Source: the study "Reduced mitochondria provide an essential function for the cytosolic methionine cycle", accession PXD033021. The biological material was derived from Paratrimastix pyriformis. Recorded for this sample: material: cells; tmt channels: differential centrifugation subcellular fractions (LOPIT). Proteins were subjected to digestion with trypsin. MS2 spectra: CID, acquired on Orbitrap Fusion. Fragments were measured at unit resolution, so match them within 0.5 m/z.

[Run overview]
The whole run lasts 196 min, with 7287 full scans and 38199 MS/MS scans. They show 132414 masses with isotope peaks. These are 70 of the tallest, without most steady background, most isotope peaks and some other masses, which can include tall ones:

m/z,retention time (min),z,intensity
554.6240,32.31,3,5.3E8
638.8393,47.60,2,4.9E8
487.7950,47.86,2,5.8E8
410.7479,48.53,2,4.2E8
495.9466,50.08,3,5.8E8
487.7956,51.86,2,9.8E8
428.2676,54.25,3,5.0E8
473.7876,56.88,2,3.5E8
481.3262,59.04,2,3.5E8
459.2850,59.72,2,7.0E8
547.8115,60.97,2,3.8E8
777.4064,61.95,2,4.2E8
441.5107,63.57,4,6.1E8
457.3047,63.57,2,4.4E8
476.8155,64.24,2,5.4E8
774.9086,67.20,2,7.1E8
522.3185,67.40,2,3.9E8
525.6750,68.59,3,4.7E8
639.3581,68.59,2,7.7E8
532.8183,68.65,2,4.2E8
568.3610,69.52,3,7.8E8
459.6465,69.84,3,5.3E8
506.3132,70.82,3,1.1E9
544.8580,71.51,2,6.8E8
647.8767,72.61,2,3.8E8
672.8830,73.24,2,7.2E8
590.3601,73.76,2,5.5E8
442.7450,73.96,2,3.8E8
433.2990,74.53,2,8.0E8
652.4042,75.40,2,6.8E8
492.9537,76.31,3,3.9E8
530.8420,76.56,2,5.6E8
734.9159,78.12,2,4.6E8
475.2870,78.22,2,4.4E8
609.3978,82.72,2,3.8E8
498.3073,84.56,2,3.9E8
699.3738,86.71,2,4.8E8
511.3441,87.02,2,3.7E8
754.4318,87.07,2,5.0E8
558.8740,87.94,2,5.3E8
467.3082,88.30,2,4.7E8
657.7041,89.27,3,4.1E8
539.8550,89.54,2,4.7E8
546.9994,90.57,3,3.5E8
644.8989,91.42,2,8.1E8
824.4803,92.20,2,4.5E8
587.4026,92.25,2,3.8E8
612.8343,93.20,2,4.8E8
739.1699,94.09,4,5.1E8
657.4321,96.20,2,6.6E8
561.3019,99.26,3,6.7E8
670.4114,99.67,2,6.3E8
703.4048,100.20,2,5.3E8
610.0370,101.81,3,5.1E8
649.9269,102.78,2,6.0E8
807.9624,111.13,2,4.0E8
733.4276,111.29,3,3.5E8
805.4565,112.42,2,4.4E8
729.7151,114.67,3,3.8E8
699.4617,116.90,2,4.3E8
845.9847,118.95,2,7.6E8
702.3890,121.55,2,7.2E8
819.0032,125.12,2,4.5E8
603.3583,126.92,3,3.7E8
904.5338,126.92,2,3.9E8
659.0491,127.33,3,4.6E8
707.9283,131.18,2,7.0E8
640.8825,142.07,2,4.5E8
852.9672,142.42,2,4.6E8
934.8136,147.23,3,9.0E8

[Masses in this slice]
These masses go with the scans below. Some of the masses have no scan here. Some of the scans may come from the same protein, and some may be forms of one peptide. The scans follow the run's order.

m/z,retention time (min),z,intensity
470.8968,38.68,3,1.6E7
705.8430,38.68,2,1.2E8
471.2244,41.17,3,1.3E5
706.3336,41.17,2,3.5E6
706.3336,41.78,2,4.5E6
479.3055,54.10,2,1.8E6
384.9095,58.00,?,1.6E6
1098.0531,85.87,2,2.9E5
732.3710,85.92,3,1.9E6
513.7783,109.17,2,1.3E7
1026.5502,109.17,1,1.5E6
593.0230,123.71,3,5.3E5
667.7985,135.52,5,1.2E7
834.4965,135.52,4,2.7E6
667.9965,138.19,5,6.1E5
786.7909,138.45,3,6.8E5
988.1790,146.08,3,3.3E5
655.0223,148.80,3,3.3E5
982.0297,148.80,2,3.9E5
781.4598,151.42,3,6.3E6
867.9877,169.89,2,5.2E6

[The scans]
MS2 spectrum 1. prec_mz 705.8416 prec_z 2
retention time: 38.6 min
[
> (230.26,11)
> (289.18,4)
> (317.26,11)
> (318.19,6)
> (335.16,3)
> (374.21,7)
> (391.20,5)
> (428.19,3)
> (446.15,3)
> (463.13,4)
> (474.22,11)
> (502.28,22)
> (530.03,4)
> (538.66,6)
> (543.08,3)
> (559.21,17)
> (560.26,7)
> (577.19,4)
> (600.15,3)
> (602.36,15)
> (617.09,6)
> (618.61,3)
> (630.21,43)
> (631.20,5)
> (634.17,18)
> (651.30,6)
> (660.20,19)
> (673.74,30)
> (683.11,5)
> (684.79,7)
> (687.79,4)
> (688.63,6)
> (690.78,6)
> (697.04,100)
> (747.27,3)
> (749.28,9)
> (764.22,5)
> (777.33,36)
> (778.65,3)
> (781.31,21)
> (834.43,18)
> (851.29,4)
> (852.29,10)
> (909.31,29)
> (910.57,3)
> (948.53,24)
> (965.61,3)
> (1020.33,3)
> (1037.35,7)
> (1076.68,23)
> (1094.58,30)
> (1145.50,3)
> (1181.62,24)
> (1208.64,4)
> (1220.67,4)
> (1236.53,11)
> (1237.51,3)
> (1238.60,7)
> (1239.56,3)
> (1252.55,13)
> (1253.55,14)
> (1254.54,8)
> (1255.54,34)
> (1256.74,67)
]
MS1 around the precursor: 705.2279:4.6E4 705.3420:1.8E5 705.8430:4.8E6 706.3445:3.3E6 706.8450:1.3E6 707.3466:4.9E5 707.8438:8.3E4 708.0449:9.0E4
ID: [TMT6plex]-SGQGAFGNQC[Carbamidomethyl]R
Estimated probability: 99%
Lower-ranked matches: none close
Fragment ions: 697.04 (prec-H2O 2+); 630.21 (b5); 777.33 (b6); 1094.58 (y10); 909.31 (y8); 948.53 (b8); 1076.68 (b9); 502.28 (b3); 781.31 (y6); 834.43 (b7); 634.17 (y5); 559.21 (b4 or y4-H2O); 602.36 (a5); 1236.53 (b10); 474.22 (a3); 317.26 (b1); 852.29 (y7); 374.21 (b2); 1037.35 (y9); 764.22 (y6-NH3); 391.20 (y6 2+); 631.20 (b5 13C); 1208.64 (a10); 289.18 (a1); 577.19 (y4); 463.13 (y3); 446.15 (y3-NH3); 335.16 (y2); 1237.51 (b10 13C); 1020.33 (y9-NH3)

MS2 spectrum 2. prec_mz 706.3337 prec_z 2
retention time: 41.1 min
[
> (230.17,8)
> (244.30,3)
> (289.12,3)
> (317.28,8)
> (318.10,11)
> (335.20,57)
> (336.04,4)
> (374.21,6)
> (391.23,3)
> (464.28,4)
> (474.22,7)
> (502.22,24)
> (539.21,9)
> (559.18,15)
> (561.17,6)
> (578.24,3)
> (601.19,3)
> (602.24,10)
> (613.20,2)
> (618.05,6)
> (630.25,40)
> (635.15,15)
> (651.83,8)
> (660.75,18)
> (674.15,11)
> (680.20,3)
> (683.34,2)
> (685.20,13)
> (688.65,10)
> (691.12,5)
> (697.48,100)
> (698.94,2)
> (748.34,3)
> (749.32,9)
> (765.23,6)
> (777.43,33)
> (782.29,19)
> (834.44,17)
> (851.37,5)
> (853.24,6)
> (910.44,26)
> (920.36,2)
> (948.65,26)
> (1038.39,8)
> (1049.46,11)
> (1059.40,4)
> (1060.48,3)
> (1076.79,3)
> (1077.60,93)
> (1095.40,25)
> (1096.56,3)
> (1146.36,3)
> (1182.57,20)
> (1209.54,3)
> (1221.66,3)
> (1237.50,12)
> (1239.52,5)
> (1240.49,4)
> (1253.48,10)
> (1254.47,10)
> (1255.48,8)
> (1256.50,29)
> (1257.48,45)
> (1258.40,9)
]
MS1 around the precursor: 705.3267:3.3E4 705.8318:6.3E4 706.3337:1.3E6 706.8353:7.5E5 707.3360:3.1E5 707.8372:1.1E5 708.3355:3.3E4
Compared with scan 1, this peptide measures about 0.98 Da heavier. Recurring here: that scan's b1, b2, b3, b5, b6, b7, b8 and y2.
ID: [TMT6plex]-SGQGAFGNQ[Deamidated]C[Carbamidomethyl]R
Estimated probability: 99%
Lower-ranked matches: none close
Fragment ions: 697.48 (prec-H2O 2+); 1077.60 (b9); 335.20 (y2); 630.25 (b5); 777.43 (b6); 910.44 (y8); 948.65 (b8); 1095.40 (y10); 502.22 (b3); 782.29 (y6); 834.44 (b7); 559.18 (b4); 635.15 (y5); 1237.50 (b10); 1049.46 (a9); 318.10 (y2-NH3 or y5 2+); 602.24 (a5); 749.32 (a6); 317.28 (b1); 1038.39 (y9); 474.22 (a3); 853.24 (y7); 561.17 (y4-NH3); 374.21 (b2); 765.23 (y6-NH3); 464.28 (y3); 1059.40 (b9-H2O); 1209.54 (a10); 289.12 (a1); 1096.56 (y10 13C); 578.24 (y4); 920.36 (a8); 613.20 (b5-NH3)

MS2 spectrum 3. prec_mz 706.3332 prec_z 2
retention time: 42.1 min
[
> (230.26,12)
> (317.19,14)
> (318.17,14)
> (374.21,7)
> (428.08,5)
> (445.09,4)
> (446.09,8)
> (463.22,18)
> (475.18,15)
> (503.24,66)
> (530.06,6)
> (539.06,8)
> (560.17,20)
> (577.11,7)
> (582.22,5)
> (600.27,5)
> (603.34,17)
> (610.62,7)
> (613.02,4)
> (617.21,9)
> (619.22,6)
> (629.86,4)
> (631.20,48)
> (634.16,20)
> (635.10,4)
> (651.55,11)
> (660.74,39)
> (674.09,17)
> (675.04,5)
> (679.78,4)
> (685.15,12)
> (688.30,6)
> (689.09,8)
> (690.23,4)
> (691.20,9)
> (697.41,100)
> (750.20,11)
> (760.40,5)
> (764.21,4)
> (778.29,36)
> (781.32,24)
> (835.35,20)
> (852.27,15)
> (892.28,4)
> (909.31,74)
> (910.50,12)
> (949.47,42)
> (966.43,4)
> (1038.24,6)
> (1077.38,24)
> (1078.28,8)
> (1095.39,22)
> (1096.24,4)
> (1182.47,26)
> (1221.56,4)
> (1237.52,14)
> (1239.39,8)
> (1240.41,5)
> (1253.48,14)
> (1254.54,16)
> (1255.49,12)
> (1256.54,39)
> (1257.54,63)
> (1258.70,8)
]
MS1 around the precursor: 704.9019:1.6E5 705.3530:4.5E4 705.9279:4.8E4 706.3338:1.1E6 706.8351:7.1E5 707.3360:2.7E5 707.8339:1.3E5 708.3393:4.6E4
The same precursor as scan 2. A modification may sit on another residue here, which would move the fragments between the two sites. Recurring here: scan 2's b1, b2, b9, b10, y9 and y10.
ID: [TMT6plex]-SGQ[Deamidated]GAFGNQC[Carbamidomethyl]R
Estimated probability: 99%
Lower-ranked matches: none close
Fragment ions: 697.41 (prec-H2O 2+); 909.31 (y8); 503.24 (b3); 631.20 (b5); 949.47 (b8); 778.29 (b6); 1077.38 (b9); 781.32 (y6); 1095.39 (y10); 835.35 (b7); 560.17 (b4); 634.16 (y5); 463.22 (y3); 852.27 (y7); 475.18 (a3); 1237.52 (b10); 317.19 (b1); 910.50 (y8 13C); 617.21 (y5-NH3); 1078.28 (b9 13C); 446.09 (y3-NH3); 374.21 (b2); 577.11 (y4); 1038.24 (y9); 760.40 (b6-H2O); 445.09 (y3-H2O); 764.21 (y6-NH3); 1096.24 (y10 13C); 892.28 (y8-NH3); 635.10 (y5 13C)

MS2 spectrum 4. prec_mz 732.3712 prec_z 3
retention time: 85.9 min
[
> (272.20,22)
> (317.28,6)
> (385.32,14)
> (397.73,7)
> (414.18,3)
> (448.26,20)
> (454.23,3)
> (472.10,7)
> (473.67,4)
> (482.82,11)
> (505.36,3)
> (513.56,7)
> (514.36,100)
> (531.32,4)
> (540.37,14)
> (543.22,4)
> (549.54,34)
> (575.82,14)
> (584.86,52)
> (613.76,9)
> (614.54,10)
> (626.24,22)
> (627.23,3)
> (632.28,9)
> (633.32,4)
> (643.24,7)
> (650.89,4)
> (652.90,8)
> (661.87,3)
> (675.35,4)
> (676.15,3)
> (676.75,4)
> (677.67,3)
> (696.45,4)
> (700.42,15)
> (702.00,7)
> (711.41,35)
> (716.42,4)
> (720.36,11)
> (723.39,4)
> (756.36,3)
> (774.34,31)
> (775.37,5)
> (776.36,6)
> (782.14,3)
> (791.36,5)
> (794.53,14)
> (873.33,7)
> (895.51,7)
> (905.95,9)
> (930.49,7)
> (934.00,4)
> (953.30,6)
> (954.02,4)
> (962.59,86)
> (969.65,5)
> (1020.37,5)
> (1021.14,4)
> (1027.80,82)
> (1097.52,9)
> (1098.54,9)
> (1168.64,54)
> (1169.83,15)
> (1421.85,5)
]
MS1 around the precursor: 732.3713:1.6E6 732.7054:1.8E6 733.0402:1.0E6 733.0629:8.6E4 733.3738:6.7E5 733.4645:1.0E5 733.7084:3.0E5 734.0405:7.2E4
ID: [TMT6plex]-SPPDPATSDAPGVC[Carbamidomethyl]TQLPR
Estimated probability: 99%
Lower-ranked matches: none close
Fragment ions: 514.36 (y9 2+); 962.59 (b17 2+); 1027.80 (y9); 1168.64 (b10); 584.86 (b10 2+); 711.41 (b13 2+); 549.54 (b9 2+); 774.34 (y6); 626.24 (b4); 272.20 (y2); 448.26 (b7 2+); 1169.83 (b10 13C); 385.32 (y3); 575.82 (b10-H2O 2+); 794.53 (b6); 540.37 (b9-H2O 2+); 614.54 (y5); 1097.52 (b9); 905.95 (b16 2+); 652.90 (b12-H2O 2+); 873.33 (y7); 513.56 (y4); 930.49 (y8); 895.51 (b7); 317.28 (b1); 791.36 (b14 2+); 775.37 (y6 13C); 1421.85 (b13); 723.39 (b5); 650.89 (y12 2+); 627.23 (b4 13C); 414.18 (b2); 661.87 (b12 2+); 756.36 (y6-H2O)

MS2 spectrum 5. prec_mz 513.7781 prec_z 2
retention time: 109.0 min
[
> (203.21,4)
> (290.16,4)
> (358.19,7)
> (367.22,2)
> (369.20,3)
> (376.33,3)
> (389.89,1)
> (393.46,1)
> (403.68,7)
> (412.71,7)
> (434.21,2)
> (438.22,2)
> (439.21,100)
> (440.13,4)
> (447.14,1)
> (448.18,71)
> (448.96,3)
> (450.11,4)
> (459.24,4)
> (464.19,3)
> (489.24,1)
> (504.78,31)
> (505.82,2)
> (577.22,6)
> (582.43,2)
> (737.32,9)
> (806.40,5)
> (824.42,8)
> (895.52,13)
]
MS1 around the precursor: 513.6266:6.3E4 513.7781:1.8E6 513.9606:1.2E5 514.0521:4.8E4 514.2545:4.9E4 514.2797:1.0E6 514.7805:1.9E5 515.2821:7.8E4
ID: [TMT6plex]-YALC[Carbamidomethyl]SAL
Estimated probability: 99%
Lower-ranked matches: none close
Fragment ions: 504.78 (prec-H2O 2+); 895.52 (b6); 737.32 (b4); 824.42 (b5); 577.22 (b3); 806.40 (b5-H2O); 450.11 (y4); 203.21 (y2); 290.16 (y3); 464.19 (b2)

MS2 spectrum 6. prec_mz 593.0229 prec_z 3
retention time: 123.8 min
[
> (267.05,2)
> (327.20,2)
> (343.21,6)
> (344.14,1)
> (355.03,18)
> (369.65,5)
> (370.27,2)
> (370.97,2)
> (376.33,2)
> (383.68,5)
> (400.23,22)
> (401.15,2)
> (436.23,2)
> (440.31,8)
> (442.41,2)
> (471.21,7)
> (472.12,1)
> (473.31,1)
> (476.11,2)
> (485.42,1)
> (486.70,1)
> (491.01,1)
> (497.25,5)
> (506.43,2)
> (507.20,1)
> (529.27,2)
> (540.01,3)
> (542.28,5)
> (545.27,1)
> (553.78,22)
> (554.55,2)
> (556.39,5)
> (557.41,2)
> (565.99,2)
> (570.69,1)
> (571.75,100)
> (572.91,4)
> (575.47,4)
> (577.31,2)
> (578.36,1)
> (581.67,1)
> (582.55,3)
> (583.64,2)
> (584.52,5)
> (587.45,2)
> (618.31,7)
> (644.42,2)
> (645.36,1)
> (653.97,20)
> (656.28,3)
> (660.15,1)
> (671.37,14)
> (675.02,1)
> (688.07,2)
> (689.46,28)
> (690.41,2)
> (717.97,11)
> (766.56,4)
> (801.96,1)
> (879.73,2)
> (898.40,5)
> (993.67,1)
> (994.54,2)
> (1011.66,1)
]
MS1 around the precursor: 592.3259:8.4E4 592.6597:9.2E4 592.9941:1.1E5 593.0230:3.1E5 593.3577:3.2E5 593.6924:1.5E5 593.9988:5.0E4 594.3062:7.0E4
ID: [TMT6plex]-AVARIPRISGGGTHR
Estimated probability: 55%
Lower-ranked matches: none close
Fragment ions: 689.46 (y13 2+); 400.23 (b2); 553.78 (b8 2+); 653.97 (y12 2+); 671.37 (y7); 497.25 (b7 2+); 401.15 (b2 13C)

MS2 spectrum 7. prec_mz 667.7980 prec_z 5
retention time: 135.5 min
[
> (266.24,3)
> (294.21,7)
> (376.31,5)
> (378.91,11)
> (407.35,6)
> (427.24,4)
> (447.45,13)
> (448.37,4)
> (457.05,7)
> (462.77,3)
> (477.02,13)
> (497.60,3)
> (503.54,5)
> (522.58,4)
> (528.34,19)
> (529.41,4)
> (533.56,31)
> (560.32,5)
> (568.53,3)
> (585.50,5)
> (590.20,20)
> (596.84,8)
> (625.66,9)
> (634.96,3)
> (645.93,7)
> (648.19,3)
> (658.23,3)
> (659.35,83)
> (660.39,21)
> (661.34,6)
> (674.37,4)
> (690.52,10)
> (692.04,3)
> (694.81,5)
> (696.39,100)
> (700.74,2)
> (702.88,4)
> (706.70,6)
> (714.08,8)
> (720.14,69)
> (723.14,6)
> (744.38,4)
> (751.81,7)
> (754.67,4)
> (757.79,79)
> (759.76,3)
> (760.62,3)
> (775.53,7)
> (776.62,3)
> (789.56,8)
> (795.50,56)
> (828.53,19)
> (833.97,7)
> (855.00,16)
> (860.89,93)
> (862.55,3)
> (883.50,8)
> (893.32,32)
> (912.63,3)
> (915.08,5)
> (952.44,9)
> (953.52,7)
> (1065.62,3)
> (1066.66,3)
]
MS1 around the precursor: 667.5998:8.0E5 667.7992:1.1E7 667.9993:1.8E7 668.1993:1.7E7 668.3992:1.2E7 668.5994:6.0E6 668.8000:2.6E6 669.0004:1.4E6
ID: [TMT6plex]-QVAMPPVLLAPIRPDIVHFVHTNLAK[TMT6plex]
Estimated probability: 99%
Lower-ranked matches: none close
Fragment ions: 696.39 (y16 3+); 860.89 (y13 2+ or y21 3+); 659.35 (b4); 757.79 (y18 3+); 720.14 (y17 3+); 795.50 (y19 3+); 893.32 (y22 3+); 533.56 (b8 2+); 660.39 (b4 13C); 590.20 (b9 2+); 828.53 (y20 3+); 528.34 (b3); 477.02 (b7 2+); 447.45 (y2); 378.91 (b5 2+); 625.66 (b10 2+); 952.44 (b7); 953.52 (b7 13C); 775.53 (y5); 376.31 (y1); 560.32 (y3); 529.41 (b3 13C); 674.37 (y4); 448.37 (y2 13C); 912.63 (y6); 1065.62 (b8); 776.62 (y5 13C)

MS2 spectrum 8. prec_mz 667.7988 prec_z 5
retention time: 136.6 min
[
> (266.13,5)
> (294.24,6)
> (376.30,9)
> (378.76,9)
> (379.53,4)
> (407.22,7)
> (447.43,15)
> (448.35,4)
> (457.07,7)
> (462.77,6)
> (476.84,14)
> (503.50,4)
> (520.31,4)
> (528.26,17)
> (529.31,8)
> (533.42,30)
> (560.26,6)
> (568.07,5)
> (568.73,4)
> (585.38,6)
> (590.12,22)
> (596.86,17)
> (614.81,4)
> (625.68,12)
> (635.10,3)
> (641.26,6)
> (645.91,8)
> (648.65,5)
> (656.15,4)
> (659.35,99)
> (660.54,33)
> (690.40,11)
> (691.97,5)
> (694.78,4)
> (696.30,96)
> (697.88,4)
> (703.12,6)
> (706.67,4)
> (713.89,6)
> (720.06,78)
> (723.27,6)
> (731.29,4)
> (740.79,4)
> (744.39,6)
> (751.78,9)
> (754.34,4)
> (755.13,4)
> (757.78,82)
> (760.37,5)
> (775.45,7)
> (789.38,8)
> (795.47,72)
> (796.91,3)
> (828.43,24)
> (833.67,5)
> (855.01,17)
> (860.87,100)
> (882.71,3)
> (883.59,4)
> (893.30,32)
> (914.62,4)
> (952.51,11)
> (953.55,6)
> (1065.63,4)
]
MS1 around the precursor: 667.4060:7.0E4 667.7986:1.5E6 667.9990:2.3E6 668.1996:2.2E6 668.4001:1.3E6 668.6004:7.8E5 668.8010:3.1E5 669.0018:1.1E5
The same precursor as scan 7. The peaks in common include that scan's y2, y5, y16 3+, y17 3+, y18 3+, y19 3+, y20 3+ and y22 3+.
ID: [TMT6plex]-QVAMPPVLLAPIRPDIVHFVHTNLAK[TMT6plex]
Estimated probability: 99%
Lower-ranked matches: none close
Fragment ions: 860.87 (y13 2+ or y21 3+); 659.35 (b4); 696.30 (y16 3+); 757.78 (y18 3+); 720.06 (y17 3+); 795.47 (y19 3+); 660.54 (b4 13C); 893.30 (y22 3+); 533.42 (b8 2+); 828.43 (y20 3+); 590.12 (b9 2+); 528.26 (b3); 447.43 (y2); 476.84 (b7 2+); 690.40 (y16-H2O 3+ or y16-NH3 3+); 952.51 (b7); 378.76 (b5 2+); 376.30 (y1); 529.31 (b3 13C); 775.45 (y5); 953.55 (b7 13C); 697.88 (y10 2+); 1065.63 (b8); 448.35 (y2 13C); 914.62 (b15 2+)

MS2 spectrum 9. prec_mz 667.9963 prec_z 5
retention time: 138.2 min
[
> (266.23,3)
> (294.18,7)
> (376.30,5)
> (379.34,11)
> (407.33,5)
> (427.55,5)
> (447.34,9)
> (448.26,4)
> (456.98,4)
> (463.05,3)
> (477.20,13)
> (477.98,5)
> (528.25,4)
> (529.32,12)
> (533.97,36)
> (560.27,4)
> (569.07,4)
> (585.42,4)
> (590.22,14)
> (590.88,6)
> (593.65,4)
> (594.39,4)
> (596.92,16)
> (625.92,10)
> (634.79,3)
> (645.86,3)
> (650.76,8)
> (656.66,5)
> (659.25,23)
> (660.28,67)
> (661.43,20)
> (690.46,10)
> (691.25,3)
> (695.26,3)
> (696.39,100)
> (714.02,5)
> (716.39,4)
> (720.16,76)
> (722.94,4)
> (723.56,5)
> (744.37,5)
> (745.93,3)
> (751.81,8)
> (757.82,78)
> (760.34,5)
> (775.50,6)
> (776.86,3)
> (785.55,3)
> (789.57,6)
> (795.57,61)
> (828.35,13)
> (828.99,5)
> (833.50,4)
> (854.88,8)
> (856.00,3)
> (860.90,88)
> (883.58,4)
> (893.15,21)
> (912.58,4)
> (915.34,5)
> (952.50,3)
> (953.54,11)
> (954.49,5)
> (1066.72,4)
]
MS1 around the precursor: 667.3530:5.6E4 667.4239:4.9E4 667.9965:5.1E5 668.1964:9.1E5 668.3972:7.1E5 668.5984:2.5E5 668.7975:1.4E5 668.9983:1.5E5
Compared with scan 8, this peptide measures about 0.99 Da heavier. Recurring here: that scan's y2, y5, y16 3+, y17 3+, y18 3+, y19 3+, y20 3+ and y22 3+.
ID: [TMT6plex]-Q[Deamidated]VAMPPVLLAPIRPDIVHFVHTNLAK[TMT6plex]
Estimated probability: 70%
Lower-ranked matches: none close
Fragment ions: 696.39 (y16 3+); 860.90 (y13 2+ or y21 3+); 757.82 (y18 3+); 720.16 (y17 3+); 660.28 (b4); 795.57 (y19 3+); 533.97 (b8 2+); 893.15 (y22 3+); 661.43 (b4 13C); 477.20 (b7 2+); 828.35 (y20 3+); 529.32 (b3); 379.34 (b5 2+ or y5-H2O 2+); 953.54 (b7); 447.34 (y2); 775.50 (y5); 954.49 (b7 13C); 376.30 (y1); 560.27 (y3); 912.58 (y6); 1066.72 (b8)

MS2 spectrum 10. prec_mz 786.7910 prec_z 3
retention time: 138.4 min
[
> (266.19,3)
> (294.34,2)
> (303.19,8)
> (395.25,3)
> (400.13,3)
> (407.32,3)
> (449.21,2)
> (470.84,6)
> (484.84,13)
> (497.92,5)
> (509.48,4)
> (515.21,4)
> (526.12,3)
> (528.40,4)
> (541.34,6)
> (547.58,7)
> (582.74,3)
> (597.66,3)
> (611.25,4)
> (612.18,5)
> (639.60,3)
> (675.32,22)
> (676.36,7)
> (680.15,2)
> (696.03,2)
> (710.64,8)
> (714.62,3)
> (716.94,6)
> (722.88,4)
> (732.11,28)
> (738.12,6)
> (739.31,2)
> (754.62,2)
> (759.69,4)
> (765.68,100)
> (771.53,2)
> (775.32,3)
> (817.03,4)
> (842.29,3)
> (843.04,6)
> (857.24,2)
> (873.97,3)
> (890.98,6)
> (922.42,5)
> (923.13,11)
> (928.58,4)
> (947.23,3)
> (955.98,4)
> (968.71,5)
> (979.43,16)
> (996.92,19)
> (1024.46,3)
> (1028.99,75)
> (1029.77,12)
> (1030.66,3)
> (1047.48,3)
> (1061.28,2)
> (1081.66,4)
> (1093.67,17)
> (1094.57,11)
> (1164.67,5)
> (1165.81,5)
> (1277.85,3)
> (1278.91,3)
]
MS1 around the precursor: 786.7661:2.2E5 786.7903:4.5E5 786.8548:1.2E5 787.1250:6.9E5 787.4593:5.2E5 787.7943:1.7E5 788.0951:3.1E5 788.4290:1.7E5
ID: [TMT6plex]-QVAM[Oxidation]PPVLLAPIRPDIVHF
Estimated probability: 99%
Lower-ranked matches: none close
Fragment ions: 1028.99 (b17 2+); 732.11 (b18 3+); 675.32 (b4); 1093.67 (y9); 979.43 (b16 2+); 484.84 (b7 2+); 1094.57 (y9 13C); 303.19 (y2); 676.36 (b4 13C); 547.58 (y9 2+); 1164.67 (y10); 1165.81 (y10 13C); 968.71 (b7); 528.40 (b3); 1081.66 (b8); 1277.85 (y11); 639.60 (y11 2+); 1278.91 (y11 13C); 696.03 (y12 2+)

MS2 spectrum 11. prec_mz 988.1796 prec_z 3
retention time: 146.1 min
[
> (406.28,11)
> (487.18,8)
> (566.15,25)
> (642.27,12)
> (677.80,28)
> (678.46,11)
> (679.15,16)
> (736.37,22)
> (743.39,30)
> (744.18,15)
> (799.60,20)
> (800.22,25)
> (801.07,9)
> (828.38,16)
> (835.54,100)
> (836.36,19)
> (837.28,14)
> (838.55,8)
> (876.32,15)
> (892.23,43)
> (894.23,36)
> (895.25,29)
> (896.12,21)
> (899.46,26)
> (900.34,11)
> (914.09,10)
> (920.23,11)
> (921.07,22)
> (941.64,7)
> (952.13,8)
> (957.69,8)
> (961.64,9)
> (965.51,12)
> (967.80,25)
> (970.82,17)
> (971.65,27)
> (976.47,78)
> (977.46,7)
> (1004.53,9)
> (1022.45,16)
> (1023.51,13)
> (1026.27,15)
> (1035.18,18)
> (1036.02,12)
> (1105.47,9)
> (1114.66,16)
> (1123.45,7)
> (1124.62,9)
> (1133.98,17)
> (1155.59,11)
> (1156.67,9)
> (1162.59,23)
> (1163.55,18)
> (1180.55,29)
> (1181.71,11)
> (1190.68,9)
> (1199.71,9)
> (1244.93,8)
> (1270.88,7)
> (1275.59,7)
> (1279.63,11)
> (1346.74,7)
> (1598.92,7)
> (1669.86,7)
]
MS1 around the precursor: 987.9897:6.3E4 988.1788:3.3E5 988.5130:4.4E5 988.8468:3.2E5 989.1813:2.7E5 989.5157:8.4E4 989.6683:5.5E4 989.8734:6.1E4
ID: [TMT6plex]-SAVLLDAPTEGAMLALGTGAGTGLC[Carbamidomethyl]SGSR
Estimated probability: 99%
Lower-ranked matches: none close
Fragment ions: 835.54 (b15 2+); 892.23 (b16 2+); 894.23 (y9); 743.39 (b13 2+); 1180.55 (y13); 899.46 (b7); 566.15 (y5); 800.22 (b14 2+); 736.37 (y7); 1035.18 (b20 2+); 970.82 (b18 2+); 828.38 (b6); 679.15 (y6); 1022.45 (y11); 876.32 (y9-H2O); 1026.27 (b20-H2O 2+); 965.51 (y10); 1181.71 (y13 13C); 900.34 (b7 13C); 406.28 (y4); 487.18 (b3); 1669.86 (b15); 1123.45 (y12); 1275.59 (y14-H2O); 1598.92 (b14); 1346.74 (y15-H2O)

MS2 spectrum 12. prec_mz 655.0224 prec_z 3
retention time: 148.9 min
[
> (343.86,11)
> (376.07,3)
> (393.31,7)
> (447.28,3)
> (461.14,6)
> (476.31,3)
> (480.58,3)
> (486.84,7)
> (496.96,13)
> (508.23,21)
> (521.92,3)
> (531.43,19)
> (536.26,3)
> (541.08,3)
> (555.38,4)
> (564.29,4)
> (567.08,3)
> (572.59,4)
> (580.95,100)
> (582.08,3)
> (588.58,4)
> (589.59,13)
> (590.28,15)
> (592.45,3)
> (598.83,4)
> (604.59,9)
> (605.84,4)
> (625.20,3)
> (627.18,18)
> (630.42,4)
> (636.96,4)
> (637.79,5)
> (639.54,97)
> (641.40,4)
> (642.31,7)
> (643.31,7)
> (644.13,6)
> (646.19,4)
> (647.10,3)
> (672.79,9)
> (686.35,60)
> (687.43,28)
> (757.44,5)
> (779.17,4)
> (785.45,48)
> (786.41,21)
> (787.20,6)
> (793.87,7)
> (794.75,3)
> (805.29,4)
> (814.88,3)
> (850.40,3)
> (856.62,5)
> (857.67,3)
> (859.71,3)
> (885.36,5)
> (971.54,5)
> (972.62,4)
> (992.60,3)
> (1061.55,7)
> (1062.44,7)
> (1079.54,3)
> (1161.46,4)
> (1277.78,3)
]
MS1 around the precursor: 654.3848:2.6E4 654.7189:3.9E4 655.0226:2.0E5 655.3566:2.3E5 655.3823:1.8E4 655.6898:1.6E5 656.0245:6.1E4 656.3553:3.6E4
ID: YALC[Carbamidomethyl]SALAAASVVPLVMAR
Estimated probability: 99%
Lower-ranked matches: none close
Fragment ions: 580.95 (b12-H2O 2+); 639.54 (b13 2+); 686.35 (y6); 785.45 (y7); 687.43 (y6 13C); 786.41 (y7 13C); 508.23 (b4); 531.43 (b11-H2O 2+); 590.28 (b12 2+); 496.96 (b10 2+); 343.86 (y6 2+); 1061.55 (b11-H2O); 971.54 (y9); 850.40 (b8); 476.31 (y4); 992.60 (b10); 1079.54 (b11); 1277.78 (b13); 521.92 (y10 2+)

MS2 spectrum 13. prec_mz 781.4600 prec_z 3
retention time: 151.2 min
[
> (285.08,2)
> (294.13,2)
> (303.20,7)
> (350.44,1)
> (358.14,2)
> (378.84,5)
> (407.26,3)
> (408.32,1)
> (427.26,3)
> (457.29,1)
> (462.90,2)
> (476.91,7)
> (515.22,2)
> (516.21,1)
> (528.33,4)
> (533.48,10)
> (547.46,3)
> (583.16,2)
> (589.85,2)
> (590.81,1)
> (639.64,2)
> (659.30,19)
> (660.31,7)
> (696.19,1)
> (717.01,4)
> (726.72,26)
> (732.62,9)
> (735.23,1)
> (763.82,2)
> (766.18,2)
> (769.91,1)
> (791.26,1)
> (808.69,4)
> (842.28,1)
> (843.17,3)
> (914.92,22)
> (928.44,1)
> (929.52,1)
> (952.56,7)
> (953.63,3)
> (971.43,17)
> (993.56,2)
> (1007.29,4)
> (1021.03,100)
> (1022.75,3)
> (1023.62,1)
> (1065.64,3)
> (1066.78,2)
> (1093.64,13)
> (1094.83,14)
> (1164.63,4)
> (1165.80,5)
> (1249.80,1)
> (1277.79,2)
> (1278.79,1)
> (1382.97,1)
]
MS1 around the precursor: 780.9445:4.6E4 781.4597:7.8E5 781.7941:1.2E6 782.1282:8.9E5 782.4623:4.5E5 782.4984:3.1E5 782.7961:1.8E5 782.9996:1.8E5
Relative to scan 10, the neutral mass is about 15.99 Da lighter. Shared peaks include scan 10's b3, y2, y9, y9 2+, y10 and y11 2+. Moved by the same mass, divided by the ion's charge: scan 10's b4 to 659.30, b7 to 952.56, b8 to 1065.64, b16 2+ to 971.43, b17 2+ to 1021.03.
ID: [TMT6plex]-QVAMPPVLLAPIRPDIVHF
Estimated probability: 99%
Lower-ranked matches: none close
Fragment ions: 1021.03 (b17 2+); 726.72 (b18 3+); 914.92 (b15 2+); 659.30 (b4); 971.43 (b16 2+); 1093.64 (y9); 533.48 (b8 2+); 952.56 (b7); 303.20 (y2); 660.31 (b4 13C); 528.33 (b3); 1164.63 (y10); 808.69 (b13 2+); 953.63 (b7 13C); 1065.64 (b8); 547.46 (y9 2+); 589.85 (b9 2+); 515.22 (y4); 1066.78 (b8 13C); 639.64 (y11 2+); 1249.80 (b10); 457.29 (b2)

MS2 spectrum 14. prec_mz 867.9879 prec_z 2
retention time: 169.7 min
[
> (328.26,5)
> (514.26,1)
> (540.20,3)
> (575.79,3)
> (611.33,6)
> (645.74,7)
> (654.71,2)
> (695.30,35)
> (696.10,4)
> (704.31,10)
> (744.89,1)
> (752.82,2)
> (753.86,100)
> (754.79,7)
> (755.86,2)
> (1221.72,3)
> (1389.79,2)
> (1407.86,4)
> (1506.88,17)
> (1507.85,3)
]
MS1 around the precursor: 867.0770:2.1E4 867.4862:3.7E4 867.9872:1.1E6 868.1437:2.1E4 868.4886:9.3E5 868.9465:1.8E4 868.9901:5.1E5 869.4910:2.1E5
ID: [TMT6plex]-YALC[Carbamidomethyl]SALAAASVVPL
Estimated probability: 60%
Lower-ranked matches: none close
Fragment ions: 1506.88 (b13); 328.26 (y3); 1407.86 (b12); 1221.72 (b10); 1507.85 (b13 13C); 1389.79 (b12-H2O); 514.26 (y5)

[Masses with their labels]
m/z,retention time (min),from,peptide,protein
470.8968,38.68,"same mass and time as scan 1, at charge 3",[TMT6plex]-SGQGAFGNQC[Carbamidomethyl]R,60S ribosomal protein L4-B (A0ABQ8UQ40)
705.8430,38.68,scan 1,[TMT6plex]-SGQGAFGNQC[Carbamidomethyl]R,60S ribosomal protein L4-B (A0ABQ8UQ40)
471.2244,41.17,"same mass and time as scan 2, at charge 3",[TMT6plex]-SGQGAFGNQ[Deamidated]C[Carbamidomethyl]R,60S ribosomal protein L4-B (A0ABQ8UQ40)
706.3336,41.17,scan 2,[TMT6plex]-SGQGAFGNQ[Deamidated]C[Carbamidomethyl]R,60S ribosomal protein L4-B (A0ABQ8UQ40)
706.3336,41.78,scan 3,[TMT6plex]-SGQ[Deamidated]GAFGNQC[Carbamidomethyl]R,60S ribosomal protein L4-B (A0ABQ8UQ40)
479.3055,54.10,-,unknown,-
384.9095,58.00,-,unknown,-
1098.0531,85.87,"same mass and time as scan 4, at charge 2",[TMT6plex]-SPPDPATSDAPGVC[Carbamidomethyl]TQLPR,60S ribosomal protein L4-B (A0ABQ8UQ40)
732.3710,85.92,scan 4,[TMT6plex]-SPPDPATSDAPGVC[Carbamidomethyl]TQLPR,60S ribosomal protein L4-B (A0ABQ8UQ40)
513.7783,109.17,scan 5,[TMT6plex]-YALC[Carbamidomethyl]SAL,60S ribosomal protein L4-B (A0ABQ8UQ40)
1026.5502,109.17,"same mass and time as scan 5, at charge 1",[TMT6plex]-YALC[Carbamidomethyl]SAL,60S ribosomal protein L4-B (A0ABQ8UQ40)
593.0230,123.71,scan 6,[TMT6plex]-AVARIPRISGGGTHR (uncertain),"60S ribosomal protein L4-B (A0ABQ8UQ40), if the peptide is right"
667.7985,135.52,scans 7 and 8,[TMT6plex]-QVAMPPVLLAPIRPDIVHFVHTNLAK[TMT6plex],60S ribosomal protein L4-B (A0ABQ8UQ40)
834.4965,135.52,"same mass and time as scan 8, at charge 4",[TMT6plex]-QVAMPPVLLAPIRPDIVHFVHTNLAK[TMT6plex],60S ribosomal protein L4-B (A0ABQ8UQ40)
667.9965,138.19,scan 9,[TMT6plex]-Q[Deamidated]VAMPPVLLAPIRPDIVHFVHTNLAK[TMT6plex] (uncertain),"60S ribosomal protein L4-B (A0ABQ8UQ40), if the peptide is right"
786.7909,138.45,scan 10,[TMT6plex]-QVAM[Oxidation]PPVLLAPIRPDIVHF,60S ribosomal protein L4-B (A0ABQ8UQ40)
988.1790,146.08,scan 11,[TMT6plex]-SAVLLDAPTEGAMLALGTGAGTGLC[Carbamidomethyl]SGSR,60S ribosomal protein L4-B (A0ABQ8UQ40)
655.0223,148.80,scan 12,YALC[Carbamidomethyl]SALAAASVVPLVMAR,60S ribosomal protein L4-B (A0ABQ8UQ40)
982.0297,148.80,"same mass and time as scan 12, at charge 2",YALC[Carbamidomethyl]SALAAASVVPLVMAR,60S ribosomal protein L4-B (A0ABQ8UQ40)
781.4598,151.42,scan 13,[TMT6plex]-QVAMPPVLLAPIRPDIVHF,60S ribosomal protein L4-B (A0ABQ8UQ40)
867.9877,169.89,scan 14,[TMT6plex]-YALC[Carbamidomethyl]SALAAASVVPL (uncertain),"60S ribosomal protein L4-B (A0ABQ8UQ40), if the peptide is right"

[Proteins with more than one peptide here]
- Scans 1, 2, 3, 4, 5, 7, 8, 10, 11, 12 and 13: 7 peptides of 60S ribosomal protein L4-B (PAPYR_3199, A0ABQ8UQ40). These scans cover residues 325-353, 421-439, 607-632, 673-683 and 708-726 of its 936 residues. Scans 6, 9 and 14 may belong here too.